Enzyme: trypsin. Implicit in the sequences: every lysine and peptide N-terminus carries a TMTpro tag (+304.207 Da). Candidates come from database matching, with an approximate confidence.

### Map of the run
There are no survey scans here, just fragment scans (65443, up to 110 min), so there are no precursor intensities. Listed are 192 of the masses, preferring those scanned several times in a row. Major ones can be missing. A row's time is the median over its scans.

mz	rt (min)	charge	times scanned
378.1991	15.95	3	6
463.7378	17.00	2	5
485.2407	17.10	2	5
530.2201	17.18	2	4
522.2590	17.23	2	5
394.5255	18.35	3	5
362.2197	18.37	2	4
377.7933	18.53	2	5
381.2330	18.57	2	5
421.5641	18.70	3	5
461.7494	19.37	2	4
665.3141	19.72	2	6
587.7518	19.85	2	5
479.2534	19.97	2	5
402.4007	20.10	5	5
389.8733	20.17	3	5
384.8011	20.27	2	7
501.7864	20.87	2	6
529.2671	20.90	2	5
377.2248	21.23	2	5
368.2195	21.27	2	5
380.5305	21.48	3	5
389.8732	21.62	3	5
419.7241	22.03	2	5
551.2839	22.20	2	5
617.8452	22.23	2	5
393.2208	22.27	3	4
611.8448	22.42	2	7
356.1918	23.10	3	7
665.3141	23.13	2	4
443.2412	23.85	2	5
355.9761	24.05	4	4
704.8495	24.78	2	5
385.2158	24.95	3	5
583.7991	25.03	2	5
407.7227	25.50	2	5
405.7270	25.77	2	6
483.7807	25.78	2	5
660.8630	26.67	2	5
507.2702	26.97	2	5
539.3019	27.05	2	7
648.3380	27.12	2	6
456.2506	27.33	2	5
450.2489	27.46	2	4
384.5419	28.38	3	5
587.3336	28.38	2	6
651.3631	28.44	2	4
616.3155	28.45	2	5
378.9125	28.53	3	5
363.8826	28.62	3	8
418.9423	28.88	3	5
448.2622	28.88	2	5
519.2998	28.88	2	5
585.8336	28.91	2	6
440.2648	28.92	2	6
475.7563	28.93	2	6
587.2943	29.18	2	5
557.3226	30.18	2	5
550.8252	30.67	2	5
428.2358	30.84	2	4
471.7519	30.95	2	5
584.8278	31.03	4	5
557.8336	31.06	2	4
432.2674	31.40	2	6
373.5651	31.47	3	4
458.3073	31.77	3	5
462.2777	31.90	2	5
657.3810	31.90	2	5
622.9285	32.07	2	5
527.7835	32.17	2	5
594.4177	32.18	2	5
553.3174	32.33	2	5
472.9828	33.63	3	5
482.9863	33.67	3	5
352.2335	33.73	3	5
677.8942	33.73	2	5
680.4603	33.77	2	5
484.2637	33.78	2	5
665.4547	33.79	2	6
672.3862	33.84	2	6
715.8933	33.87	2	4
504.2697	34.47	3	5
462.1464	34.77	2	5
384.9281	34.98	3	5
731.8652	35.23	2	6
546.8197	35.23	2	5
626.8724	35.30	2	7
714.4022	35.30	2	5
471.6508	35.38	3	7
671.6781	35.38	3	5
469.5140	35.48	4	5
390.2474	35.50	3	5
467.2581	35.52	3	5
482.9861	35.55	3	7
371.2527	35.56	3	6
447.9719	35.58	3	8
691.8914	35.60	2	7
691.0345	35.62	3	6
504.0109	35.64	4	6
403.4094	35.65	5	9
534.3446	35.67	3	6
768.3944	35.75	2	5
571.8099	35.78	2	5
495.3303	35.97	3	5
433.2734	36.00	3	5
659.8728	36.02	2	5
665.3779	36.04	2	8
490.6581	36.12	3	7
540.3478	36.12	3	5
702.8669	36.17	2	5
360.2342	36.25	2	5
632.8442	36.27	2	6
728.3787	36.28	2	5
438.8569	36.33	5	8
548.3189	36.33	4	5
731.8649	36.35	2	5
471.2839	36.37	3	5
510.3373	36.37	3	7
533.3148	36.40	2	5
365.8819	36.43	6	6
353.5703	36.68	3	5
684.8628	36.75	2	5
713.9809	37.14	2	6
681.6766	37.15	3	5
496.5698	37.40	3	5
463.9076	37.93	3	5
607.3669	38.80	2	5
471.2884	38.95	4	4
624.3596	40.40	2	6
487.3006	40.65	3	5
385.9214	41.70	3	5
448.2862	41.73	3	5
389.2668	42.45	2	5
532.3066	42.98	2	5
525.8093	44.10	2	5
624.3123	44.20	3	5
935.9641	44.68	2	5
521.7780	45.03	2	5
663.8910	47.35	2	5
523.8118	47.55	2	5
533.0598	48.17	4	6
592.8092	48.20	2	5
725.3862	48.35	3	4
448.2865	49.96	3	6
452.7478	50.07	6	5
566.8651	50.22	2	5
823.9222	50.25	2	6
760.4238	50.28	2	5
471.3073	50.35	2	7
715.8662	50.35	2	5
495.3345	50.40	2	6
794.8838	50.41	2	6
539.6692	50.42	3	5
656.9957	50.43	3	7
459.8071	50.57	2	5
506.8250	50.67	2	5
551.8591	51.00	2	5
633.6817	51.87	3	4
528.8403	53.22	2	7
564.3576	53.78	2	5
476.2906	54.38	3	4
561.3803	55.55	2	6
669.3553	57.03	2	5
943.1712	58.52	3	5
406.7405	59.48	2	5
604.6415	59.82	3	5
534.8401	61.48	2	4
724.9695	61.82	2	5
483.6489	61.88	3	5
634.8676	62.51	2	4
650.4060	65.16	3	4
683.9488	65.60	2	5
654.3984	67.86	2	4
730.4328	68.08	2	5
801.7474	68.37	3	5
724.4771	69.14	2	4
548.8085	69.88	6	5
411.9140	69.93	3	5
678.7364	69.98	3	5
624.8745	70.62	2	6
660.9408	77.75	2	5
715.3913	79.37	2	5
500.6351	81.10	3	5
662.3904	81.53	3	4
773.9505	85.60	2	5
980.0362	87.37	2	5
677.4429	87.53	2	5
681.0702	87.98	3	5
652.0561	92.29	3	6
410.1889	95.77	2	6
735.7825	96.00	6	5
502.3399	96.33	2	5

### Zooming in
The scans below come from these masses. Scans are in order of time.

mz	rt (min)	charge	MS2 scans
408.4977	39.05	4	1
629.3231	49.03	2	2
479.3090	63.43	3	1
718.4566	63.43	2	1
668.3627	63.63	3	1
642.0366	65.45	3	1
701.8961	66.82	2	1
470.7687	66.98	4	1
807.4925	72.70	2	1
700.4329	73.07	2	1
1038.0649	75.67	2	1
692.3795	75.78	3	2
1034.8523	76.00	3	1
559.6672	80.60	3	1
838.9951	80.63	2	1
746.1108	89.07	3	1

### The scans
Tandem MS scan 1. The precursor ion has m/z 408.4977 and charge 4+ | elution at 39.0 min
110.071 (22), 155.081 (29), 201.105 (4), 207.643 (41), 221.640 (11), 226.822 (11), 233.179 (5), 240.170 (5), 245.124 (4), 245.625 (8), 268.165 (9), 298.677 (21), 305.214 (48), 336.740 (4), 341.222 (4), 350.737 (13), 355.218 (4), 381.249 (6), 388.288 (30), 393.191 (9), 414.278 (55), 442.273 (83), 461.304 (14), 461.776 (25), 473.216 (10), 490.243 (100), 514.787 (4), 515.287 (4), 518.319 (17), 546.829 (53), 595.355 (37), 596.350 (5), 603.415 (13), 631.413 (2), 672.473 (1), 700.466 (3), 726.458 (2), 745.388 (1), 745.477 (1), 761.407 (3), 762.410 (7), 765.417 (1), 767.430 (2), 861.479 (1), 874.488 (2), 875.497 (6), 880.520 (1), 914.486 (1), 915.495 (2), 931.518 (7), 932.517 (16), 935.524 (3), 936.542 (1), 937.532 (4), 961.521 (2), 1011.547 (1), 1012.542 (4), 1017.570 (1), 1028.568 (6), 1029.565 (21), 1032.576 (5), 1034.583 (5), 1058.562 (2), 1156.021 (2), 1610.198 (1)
Proposed sequence: HPGLKPMSR
Reliability: 0.99
Interpreted peaks: H immonium 110.071; int. PG 155.081; b1^2 221.640; y2-NH3 245.124; y4^2 245.625; int. PGL 268.165; b3^2 298.677; tag ion 305.214; b4^2 355.218; b5^3 381.249; y3 393.191; a1 414.278; b1 442.273; y5^2 461.776; y4-NH3 473.216; y4 490.243; y6^2 518.319; y7^2 546.829; y8^2 595.355; b3 596.350; int. GLK 603.415; int. PGLK 700.466

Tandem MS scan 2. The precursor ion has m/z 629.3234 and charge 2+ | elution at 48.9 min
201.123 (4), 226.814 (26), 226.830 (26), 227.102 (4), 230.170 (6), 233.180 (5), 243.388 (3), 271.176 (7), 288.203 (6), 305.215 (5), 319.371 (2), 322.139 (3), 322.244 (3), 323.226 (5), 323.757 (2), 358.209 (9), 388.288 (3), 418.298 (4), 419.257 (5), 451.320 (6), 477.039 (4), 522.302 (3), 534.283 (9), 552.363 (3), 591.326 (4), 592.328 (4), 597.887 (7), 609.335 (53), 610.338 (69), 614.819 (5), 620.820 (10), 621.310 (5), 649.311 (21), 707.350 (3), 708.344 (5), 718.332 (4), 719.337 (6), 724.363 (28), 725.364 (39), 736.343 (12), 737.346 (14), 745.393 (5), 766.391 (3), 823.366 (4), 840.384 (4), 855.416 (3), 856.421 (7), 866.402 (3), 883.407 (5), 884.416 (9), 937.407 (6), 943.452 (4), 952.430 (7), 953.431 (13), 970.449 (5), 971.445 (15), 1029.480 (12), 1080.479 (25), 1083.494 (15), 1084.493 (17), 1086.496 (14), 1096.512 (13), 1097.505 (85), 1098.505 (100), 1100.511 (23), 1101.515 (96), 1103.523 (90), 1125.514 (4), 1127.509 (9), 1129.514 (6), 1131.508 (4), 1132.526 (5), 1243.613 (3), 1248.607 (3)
Proposed sequence: NDDSFSIR
Reliability: 0.80
Next best: NDDSFSLR 0.20
Interpreted peaks under the best match: y2-NH3 271.176; y2 288.203; tag ion 305.215; y3-NH3 358.209; b1 419.257; y4 522.302; b2 534.283; y5-H2O 591.326; y5 609.335; a3 621.310; b3 649.311; a4 708.344; b4-H2O 718.332; y6 724.363; b4 736.343; a5 855.416; b5 883.407; b6-H2O 952.430; b6 970.449

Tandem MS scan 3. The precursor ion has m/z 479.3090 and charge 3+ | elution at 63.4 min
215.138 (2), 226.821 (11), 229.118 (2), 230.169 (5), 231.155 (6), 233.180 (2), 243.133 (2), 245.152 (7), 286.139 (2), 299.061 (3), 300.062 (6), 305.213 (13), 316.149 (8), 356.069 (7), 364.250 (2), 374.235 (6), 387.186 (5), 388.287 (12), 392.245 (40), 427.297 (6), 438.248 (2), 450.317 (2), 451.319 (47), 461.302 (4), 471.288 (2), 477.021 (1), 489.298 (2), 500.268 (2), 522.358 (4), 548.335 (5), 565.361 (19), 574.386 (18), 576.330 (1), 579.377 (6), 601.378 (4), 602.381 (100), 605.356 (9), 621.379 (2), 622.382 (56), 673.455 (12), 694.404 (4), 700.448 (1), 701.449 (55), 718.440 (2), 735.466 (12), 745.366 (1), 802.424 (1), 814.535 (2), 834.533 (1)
Proposed sequence: SPLVLGNK
Reliability: 0.99
Interpreted peaks: tag ion 305.213; a1 364.250; b1 392.245; y1 451.319; a2 461.302; b2-H2O 471.288; b2 489.298; y2-NH3 548.335; y2 565.361; a3 574.386; b3 602.381; y3-NH3 605.356; y3 622.382; a4 673.455; b4 701.449; y4-NH3 718.440; y4 735.466; b5 814.535; y5 834.533

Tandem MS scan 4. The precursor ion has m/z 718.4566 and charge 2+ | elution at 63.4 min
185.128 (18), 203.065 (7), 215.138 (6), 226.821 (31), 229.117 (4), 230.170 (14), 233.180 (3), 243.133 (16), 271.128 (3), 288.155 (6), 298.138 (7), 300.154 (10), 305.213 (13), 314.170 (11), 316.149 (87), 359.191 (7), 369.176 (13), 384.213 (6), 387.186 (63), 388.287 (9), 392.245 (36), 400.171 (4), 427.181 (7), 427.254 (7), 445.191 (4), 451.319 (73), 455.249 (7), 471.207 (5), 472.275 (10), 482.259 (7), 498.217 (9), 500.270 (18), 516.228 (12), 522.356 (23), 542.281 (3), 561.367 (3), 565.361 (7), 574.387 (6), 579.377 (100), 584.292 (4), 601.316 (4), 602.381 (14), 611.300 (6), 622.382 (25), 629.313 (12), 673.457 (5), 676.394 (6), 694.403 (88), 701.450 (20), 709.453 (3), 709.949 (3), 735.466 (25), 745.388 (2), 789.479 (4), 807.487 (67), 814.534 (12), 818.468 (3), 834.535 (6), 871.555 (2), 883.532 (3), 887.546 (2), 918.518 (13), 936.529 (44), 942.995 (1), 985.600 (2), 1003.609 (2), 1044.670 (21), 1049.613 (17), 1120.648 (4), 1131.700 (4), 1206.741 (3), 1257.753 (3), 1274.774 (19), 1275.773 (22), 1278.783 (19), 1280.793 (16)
The same neutral mass as scan 3, at another charge and at about the same time. The peaks in common include that scan's b3, b4, b5, y1, y2, y3, y4 and y5.
Proposed sequence: SPLVLGNK
Reliability: 0.99
Interpreted peaks: tag ion 305.213; b1 392.245; y1 451.319; y2 565.361; a3 574.387; b3 602.381; y3 622.382; a4 673.457; b4 701.450; parent-H2O^2 709.453; parent-NH3^2 709.949; y4 735.466; b5 814.534; y5 834.535; b6 871.555; b7 985.600; y7 1044.670

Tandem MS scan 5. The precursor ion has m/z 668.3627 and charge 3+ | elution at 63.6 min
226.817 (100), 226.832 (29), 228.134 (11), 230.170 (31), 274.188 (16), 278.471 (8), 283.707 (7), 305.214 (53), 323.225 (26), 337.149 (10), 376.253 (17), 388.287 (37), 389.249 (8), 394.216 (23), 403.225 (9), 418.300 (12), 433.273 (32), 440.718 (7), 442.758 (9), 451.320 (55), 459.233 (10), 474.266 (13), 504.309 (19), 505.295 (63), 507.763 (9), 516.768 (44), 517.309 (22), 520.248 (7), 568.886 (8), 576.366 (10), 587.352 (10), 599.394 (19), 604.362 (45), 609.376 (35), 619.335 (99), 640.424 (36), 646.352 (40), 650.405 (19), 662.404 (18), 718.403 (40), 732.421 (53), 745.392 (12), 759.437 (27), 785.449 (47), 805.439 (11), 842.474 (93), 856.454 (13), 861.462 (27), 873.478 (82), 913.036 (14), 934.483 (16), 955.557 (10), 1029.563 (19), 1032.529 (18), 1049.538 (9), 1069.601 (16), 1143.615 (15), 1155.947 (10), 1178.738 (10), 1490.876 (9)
Proposed sequence: AEVNSENLGPTLAEVR
Reliability: 0.99
Interpreted peaks: y2 274.188; tag ion 305.214; b1 376.253; y4 474.266; b2 505.295; a3 576.366; y5 587.352; b3 604.362; b4 718.403; y7 785.449; b5 805.439; y8 842.474; b6 934.483; y9 955.557; y10 1069.601

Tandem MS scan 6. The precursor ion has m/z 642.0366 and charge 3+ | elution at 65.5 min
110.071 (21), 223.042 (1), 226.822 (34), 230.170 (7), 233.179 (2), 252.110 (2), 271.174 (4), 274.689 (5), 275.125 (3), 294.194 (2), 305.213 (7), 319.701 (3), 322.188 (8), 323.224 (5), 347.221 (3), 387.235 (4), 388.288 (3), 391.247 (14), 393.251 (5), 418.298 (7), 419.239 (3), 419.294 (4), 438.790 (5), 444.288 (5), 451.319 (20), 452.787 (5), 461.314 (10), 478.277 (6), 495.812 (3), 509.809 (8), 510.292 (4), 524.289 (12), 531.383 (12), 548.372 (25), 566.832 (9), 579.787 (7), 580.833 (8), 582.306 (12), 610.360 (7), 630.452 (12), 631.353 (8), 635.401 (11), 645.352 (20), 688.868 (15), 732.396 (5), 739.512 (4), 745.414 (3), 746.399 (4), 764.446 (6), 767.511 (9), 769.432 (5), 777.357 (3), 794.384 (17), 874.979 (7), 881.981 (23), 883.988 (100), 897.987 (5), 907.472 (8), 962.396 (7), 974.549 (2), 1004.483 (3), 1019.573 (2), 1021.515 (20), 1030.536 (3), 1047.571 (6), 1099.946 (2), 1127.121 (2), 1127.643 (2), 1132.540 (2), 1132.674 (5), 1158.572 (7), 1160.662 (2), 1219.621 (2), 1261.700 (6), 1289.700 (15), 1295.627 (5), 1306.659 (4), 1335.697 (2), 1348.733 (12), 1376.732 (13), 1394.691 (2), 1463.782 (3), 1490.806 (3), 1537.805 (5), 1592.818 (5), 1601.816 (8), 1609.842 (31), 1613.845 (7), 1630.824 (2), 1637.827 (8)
Proposed sequence: RPPMFNLESPK
Reliability: 0.99
Interpreted peaks: b2-NH3^2 271.174; y2^2 274.689; tag ion 305.213; b3-NH3^2 319.701; y1 451.319; b1 461.314; b6^2 524.289; y2 548.372; b7^2 580.833; y3 635.401; b8^2 645.352; b9^2 688.868; y10^2 732.396; y4 764.446; b4-NH3 769.432; y6-NH3 974.549; a6 1019.573; b6-NH3 1030.536; b6 1047.571; b7 1160.662; a8 1261.700; b8 1289.700; y9-H2O 1348.733; b9 1376.732; y10 1463.782

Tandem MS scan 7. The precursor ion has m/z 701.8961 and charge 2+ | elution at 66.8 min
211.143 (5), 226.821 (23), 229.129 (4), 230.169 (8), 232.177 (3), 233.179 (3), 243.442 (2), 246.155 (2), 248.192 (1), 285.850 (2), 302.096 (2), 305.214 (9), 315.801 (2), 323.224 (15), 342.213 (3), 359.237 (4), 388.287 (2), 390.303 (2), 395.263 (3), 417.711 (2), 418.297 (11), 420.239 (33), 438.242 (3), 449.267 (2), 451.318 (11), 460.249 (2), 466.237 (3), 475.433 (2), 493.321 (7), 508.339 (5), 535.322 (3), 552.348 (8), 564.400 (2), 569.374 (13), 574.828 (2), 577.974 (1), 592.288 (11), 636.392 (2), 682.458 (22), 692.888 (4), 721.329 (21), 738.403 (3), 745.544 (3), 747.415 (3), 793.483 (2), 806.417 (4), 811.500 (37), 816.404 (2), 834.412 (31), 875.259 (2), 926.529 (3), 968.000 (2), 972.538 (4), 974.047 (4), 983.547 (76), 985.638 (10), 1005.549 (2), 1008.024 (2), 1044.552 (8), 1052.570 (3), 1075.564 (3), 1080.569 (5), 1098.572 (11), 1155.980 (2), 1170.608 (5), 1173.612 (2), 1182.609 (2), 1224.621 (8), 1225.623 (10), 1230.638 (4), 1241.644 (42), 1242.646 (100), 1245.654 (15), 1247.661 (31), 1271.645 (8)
Proposed sequence: N[+0.9840]GDEIPLIAR
Reliability: 0.99
Interpreted peaks: y2-NH3 229.129; y2 246.155; int. GDE 302.096; tag ion 305.214; y3-NH3 342.213; y3 359.237; int. PLIA 395.263; b1 420.239; a2 449.267; y5-NH3 552.348; y5 569.374; b3 592.288; y6 682.458; parent-H2O^2 692.888; b4 721.329; y7-H2O 793.483; a5 806.417; y7 811.500; b5-H2O 816.404; b5 834.412; y8 926.529; y9 983.547; b7 1044.552

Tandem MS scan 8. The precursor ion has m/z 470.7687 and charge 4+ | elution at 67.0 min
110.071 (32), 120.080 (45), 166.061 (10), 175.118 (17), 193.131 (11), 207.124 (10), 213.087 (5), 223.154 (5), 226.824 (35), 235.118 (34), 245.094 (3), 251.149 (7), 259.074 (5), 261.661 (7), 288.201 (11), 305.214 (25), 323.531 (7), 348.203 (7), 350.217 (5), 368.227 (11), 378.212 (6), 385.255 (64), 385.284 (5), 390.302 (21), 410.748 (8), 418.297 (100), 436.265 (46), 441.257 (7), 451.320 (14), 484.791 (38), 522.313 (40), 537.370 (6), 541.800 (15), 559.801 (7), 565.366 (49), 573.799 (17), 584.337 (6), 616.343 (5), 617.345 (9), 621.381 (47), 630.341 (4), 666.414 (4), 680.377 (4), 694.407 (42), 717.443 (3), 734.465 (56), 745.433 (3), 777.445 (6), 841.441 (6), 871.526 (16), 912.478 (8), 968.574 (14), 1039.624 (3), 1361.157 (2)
Proposed sequence: LFEM[+15.9949]APHLVHPLR
Reliability: 0.99
Interpreted peaks: H immonium 110.071; F immonium 120.080; y1 175.118; y3^2 193.131; int. PH-CO 207.124; int. HL-CO 223.154; int. PH 235.118; int. HL 251.149; y4^2 261.661; y2 288.201; tag ion 305.214; y8^3 323.531; int. PHL 348.203; int. HLV 350.217; y3-NH3 368.227; y3 385.255; a1 390.302; b1 418.297; y7^2 436.265; y8^2 484.791; y4 522.313; a2 537.370; b2 565.366; b7^2 573.799; y5 621.381; b8^2 630.341; a3 666.414; b3 694.407; y6-NH3 717.443; y6 734.465; b4-CH4SO 777.445; b4 841.441; y7 871.526; b5 912.478; y8 968.574

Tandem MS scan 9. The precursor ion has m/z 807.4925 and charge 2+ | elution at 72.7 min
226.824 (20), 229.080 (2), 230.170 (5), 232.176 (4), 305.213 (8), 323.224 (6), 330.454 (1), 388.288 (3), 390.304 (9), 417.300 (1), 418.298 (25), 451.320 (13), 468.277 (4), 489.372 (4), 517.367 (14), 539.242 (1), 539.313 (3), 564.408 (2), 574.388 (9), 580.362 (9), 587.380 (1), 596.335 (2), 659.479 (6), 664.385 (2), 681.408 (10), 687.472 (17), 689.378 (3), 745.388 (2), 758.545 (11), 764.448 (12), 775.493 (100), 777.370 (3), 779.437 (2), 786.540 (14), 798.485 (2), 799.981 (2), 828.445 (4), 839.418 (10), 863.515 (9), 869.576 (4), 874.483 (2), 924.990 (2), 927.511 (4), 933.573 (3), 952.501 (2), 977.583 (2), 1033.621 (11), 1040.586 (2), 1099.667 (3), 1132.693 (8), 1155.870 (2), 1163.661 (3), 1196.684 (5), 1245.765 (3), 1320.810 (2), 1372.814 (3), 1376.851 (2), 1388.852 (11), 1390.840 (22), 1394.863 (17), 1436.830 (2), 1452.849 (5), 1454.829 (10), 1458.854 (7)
Proposed sequence: LVGLVM[+15.9949]TEK
Reliability: 0.99
Interpreted peaks: tag ion 305.213; a1 390.304; b1 418.298; y1 451.320; a2 489.372; b2 517.367; b3 574.388; y2 580.362; a4 659.479; y3-NH3 664.385; y3 681.408; b4 687.472; a5 758.545; y4-CH4SO 764.448; parent-CH4SO^2 775.493; b5 786.540; parent-H2O^2 798.485; y4 828.445; y5-CH4SO 863.515; b6-CH4SO 869.576; y5 927.511; b6 933.573; y7-CH4SO 1033.621; y6 1040.586; b8-CH4SO 1099.667; y8-CH4SO 1132.693; b8 1163.661; y8 1196.684

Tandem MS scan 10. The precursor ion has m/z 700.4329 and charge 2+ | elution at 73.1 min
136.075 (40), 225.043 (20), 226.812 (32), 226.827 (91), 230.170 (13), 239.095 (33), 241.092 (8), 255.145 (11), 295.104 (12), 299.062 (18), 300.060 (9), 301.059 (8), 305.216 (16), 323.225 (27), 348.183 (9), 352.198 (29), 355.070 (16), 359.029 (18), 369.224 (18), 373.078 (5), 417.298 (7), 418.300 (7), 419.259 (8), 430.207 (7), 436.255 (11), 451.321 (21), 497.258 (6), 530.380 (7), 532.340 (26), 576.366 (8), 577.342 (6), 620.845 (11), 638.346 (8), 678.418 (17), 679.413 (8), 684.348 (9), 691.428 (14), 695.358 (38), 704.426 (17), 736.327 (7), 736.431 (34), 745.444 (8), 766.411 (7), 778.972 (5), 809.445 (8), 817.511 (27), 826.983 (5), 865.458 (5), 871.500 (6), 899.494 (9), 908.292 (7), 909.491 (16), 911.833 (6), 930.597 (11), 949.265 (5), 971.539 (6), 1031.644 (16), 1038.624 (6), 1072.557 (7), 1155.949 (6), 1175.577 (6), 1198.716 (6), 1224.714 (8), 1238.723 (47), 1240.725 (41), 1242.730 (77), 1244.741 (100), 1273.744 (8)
Proposed sequence: GTLAGLITPPR
Reliability: 0.99
Interpreted peaks: y2-NH3 255.145; tag ion 305.216; y3-NH3 352.198; y3 369.224; b3 576.366; y6-NH3 679.413; parent-H2O^2 691.428; b5 704.426; y7-NH3 736.431; b6 817.511; b7 930.597; b8 1031.644; y10 1038.624

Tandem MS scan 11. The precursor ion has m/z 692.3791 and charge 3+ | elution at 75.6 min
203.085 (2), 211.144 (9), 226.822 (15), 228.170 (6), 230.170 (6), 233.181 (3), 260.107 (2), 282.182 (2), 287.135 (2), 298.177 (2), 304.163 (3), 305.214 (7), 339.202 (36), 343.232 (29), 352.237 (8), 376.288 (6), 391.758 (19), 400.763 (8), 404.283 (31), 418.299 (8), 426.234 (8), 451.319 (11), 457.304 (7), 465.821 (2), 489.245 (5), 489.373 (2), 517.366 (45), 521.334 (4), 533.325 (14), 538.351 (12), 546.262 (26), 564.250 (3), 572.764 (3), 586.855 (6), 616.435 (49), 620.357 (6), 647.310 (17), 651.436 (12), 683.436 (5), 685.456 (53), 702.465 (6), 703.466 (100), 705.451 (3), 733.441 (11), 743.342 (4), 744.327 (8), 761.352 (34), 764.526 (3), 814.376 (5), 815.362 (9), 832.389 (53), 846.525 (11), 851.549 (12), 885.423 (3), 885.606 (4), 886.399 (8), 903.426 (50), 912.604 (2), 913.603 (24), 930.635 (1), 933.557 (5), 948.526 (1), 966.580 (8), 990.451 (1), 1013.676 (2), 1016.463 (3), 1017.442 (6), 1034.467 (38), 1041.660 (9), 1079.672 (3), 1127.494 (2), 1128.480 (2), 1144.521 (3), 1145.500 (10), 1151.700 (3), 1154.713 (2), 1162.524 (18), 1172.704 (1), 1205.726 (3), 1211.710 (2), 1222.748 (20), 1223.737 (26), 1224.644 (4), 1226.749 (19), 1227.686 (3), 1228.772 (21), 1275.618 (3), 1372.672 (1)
Proposed sequence: VIVSPLQMAANTGGQER
Reliability: 0.99
Interpreted peaks: int. MA 203.085; int. PL 211.144; int. QM 260.107; y2-NH3 287.135; int. SPL 298.177; y2 304.163; tag ion 305.214; int. PLQ 339.202; a1 376.288; b1 404.283; int. SPLQ 426.234; y4 489.245; a2 489.373; b2 517.366; y5 546.262; y11-H2O^2 572.764; b3 616.435; y6 647.310; b4-H2O 685.456; b4 703.466; y7-H2O 743.342; y7-NH3 744.327; y7 761.352; y8-H2O 814.376; y8-NH3 815.362; y8 832.389; y9-H2O 885.423; a6 885.606; y9-NH3 886.399; y9 903.426; b6 913.603; y10-H2O 1016.463; y10-NH3 1017.442; y10 1034.467; b7 1041.660; y11-H2O 1144.521; y11-NH3 1145.500; y11 1162.524; b8 1172.704; y12 1275.618; y13 1372.672
Probable second peptide in the scan: LDSILSK (2+), giving y1 451.319; b2 533.325; y2 538.351; b3 620.357; y3 651.436; b4 733.441; b5 846.525; y5 851.549; b6 933.557; y6 966.580

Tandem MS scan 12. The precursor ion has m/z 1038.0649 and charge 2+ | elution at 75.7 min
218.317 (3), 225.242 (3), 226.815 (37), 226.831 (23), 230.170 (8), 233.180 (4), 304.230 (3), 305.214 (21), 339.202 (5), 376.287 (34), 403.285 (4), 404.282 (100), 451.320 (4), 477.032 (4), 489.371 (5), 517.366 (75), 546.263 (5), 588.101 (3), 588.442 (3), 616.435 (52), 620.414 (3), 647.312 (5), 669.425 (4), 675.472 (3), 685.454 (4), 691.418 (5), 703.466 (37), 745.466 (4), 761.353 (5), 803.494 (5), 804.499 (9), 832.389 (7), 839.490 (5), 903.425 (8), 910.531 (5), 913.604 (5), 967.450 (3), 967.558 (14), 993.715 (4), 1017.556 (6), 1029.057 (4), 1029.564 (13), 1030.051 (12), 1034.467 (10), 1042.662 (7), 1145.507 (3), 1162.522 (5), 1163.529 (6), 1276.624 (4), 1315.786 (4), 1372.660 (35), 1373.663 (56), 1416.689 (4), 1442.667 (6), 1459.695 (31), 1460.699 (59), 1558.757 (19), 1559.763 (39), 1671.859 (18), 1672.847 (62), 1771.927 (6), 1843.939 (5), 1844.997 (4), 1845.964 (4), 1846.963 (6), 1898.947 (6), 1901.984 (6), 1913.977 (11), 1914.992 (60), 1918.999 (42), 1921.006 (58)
Same neutral mass as scan 11, at another charge and at about the same time. The peaks in common include scan 11's y5, y6, y7, y8, y9, y10, y11 and y13.
Proposed sequence: VIVSPLQMAANTGGQER
Reliability: 0.99
Interpreted peaks: tag ion 305.214; int. PLQ 339.202; a1 376.287; b1 404.282; a2 489.371; b2 517.366; y5 546.263; a3 588.442; b3 616.435; y6 647.312; a4 675.472; b4-H2O 685.454; b4 703.466; y7 761.353; y8 832.389; y9 903.425; b6 913.604; parent-H2O^2 1029.057; y10 1034.467; y11-NH3 1145.507; y11 1162.522; y11 M+1 1163.529; y13 1372.660; y13 M+1 1373.663; y14-NH3 1442.667; y14 1459.695; y15 1558.757; y16 1671.859

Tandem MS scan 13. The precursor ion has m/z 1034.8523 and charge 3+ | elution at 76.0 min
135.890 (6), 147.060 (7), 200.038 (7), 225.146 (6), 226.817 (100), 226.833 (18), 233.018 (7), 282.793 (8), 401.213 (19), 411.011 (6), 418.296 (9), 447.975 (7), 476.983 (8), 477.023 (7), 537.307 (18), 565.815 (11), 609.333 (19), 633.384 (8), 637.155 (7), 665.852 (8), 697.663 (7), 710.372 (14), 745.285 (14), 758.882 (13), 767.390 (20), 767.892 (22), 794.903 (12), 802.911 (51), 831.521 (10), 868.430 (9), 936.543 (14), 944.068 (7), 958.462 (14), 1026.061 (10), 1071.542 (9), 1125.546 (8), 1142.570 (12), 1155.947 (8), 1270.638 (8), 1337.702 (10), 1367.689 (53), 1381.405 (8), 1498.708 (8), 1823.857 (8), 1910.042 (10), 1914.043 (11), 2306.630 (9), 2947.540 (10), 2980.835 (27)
Proposed sequence: LLGSFNHGSMANAMPQALGAQATEPER
Reliability: 0.99
Interpreted peaks: y3 401.213; b1 418.296; b7^2 537.307; b8^2 565.815; b9^2 609.333; b10-H2O^2 665.852; b11^2 710.372; b12-NH3^2 758.882; b12^2 767.390; b12^2 M+1 767.892; b13^2 802.911; b14^2 868.430; b6 936.543; y9 958.462; y10 1071.542; y11-NH3 1125.546; y11 1142.570; y12 1270.638; y13 1367.689

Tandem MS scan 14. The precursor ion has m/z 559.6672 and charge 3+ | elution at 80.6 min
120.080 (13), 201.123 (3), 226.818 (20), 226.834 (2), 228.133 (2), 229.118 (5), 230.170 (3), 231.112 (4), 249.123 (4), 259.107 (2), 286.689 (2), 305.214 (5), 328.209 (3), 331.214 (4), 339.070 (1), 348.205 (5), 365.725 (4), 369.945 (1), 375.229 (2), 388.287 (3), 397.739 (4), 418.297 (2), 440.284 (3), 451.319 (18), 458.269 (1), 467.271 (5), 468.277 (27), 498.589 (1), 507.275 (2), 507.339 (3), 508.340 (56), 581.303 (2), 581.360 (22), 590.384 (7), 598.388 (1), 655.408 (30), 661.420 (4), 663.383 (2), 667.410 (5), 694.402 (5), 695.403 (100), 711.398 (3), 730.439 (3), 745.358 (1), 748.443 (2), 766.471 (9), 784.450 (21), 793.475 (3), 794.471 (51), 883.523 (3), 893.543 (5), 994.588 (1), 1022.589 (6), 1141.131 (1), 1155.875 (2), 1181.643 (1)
Proposed sequence: YLNVVEFGK
Reliability: 0.99
Interpreted peaks: F immonium 120.080; int. VE-CO 201.123; int. LN 228.133; int. VE 229.118; tag ion 305.214; y3^2 328.209; a1 440.284; y1 451.319; b1 468.277; y2 508.340; b2 581.360; y3 655.408; a3 667.410; b3 695.403; a4 766.471; y4 784.450; b4 794.471; y5 883.523; b5 893.543; a6 994.588; b6 1022.589

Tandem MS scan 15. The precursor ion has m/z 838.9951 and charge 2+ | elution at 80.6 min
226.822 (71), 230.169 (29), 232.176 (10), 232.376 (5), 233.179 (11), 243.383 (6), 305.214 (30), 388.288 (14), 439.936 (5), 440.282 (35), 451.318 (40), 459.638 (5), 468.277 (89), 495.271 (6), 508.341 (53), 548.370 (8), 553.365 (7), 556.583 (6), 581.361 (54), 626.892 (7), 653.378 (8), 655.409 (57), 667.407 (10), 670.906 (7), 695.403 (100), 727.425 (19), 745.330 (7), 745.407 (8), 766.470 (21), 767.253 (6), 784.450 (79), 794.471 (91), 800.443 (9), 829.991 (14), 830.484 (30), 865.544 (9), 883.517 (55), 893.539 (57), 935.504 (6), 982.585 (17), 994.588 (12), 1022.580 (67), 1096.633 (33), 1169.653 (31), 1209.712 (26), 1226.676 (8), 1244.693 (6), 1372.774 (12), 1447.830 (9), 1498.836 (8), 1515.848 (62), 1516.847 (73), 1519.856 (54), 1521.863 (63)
Same neutral mass as scan 14, at another charge and at about the same time. Recurring here: that scan's b4, b5, b6, y1, y2, y3, y4 and y5.
Proposed sequence: YLNVVEFGK
Reliability: 0.99
Interpreted peaks: tag ion 305.214; a1 440.282; y1 451.318; b1 468.277; y2 508.341; a2 553.365; b2 581.361; y3 655.409; a3 667.407; b3 695.403; y4 784.450; b4 794.471; parent-H2O^2 829.991; parent-NH3^2 830.484; a5 865.544; y5 883.517; b5 893.539; y6 982.585; a6 994.588; b6 1022.580; y7 1096.633; b7 1169.653; y8 1209.712; b8 1226.676

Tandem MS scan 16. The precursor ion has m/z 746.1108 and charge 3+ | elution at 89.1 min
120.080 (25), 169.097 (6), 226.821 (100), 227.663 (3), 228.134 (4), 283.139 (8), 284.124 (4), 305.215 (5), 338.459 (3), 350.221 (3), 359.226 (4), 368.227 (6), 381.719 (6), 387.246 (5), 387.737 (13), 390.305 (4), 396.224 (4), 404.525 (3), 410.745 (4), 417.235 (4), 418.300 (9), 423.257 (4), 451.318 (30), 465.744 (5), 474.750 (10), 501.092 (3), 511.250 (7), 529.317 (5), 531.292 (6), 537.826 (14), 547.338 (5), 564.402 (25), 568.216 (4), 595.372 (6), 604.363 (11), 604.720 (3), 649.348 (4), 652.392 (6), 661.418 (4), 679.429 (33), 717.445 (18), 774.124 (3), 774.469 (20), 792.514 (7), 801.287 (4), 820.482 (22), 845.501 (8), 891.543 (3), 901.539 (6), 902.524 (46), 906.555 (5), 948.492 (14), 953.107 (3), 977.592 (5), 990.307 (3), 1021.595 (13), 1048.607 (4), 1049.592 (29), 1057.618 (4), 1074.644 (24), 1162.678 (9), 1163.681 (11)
Proposed sequence: IQ[+0.9840]GIGAGFIPANLDLK
Reliability: 0.99
Interpreted peaks: F immonium 120.080; int. PA 169.097; int. NL 228.134; int. PAN 283.139; tag ion 305.215; a1 390.305; int. IPAN 396.224; b1 418.300; y1 451.318; int. PANLD 511.250; y7-NH3^2 529.317; y7^2 537.826; b2 547.338; y2 564.402; b3 604.363; y3-H2O 661.418; y3 679.429; b4 717.445; b5 774.469; y4 792.514; b6 845.501; b7 902.524; y5 906.555; y6 977.592; a8 1021.595; b8 1049.592; y7-NH3 1057.618; y7 1074.644; b9 1162.678; b9 M+1 1163.681

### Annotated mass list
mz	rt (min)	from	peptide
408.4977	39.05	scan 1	HPGLKPMSR
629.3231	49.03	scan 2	NDDSFSIR (I or L uncertain)
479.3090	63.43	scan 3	SPLVLGNK
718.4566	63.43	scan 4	SPLVLGNK
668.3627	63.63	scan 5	AEVNSENLGPTLAEVR
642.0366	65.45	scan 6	RPPMFNLESPK
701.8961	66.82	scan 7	N[+0.9840]GDEIPLIAR
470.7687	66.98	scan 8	LFEM[+15.9949]APHLVHPLR
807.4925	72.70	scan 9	LVGLVM[+15.9949]TEK
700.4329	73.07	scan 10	GTLAGLITPPR
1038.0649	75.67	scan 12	VIVSPLQMAANTGGQER
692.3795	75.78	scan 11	VIVSPLQMAANTGGQER
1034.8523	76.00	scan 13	LLGSFNHGSMANAMPQALGAQATEPER
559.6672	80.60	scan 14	YLNVVEFGK
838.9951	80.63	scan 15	YLNVVEFGK
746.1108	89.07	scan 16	IQ[+0.9840]GIGAGFIPANLDLK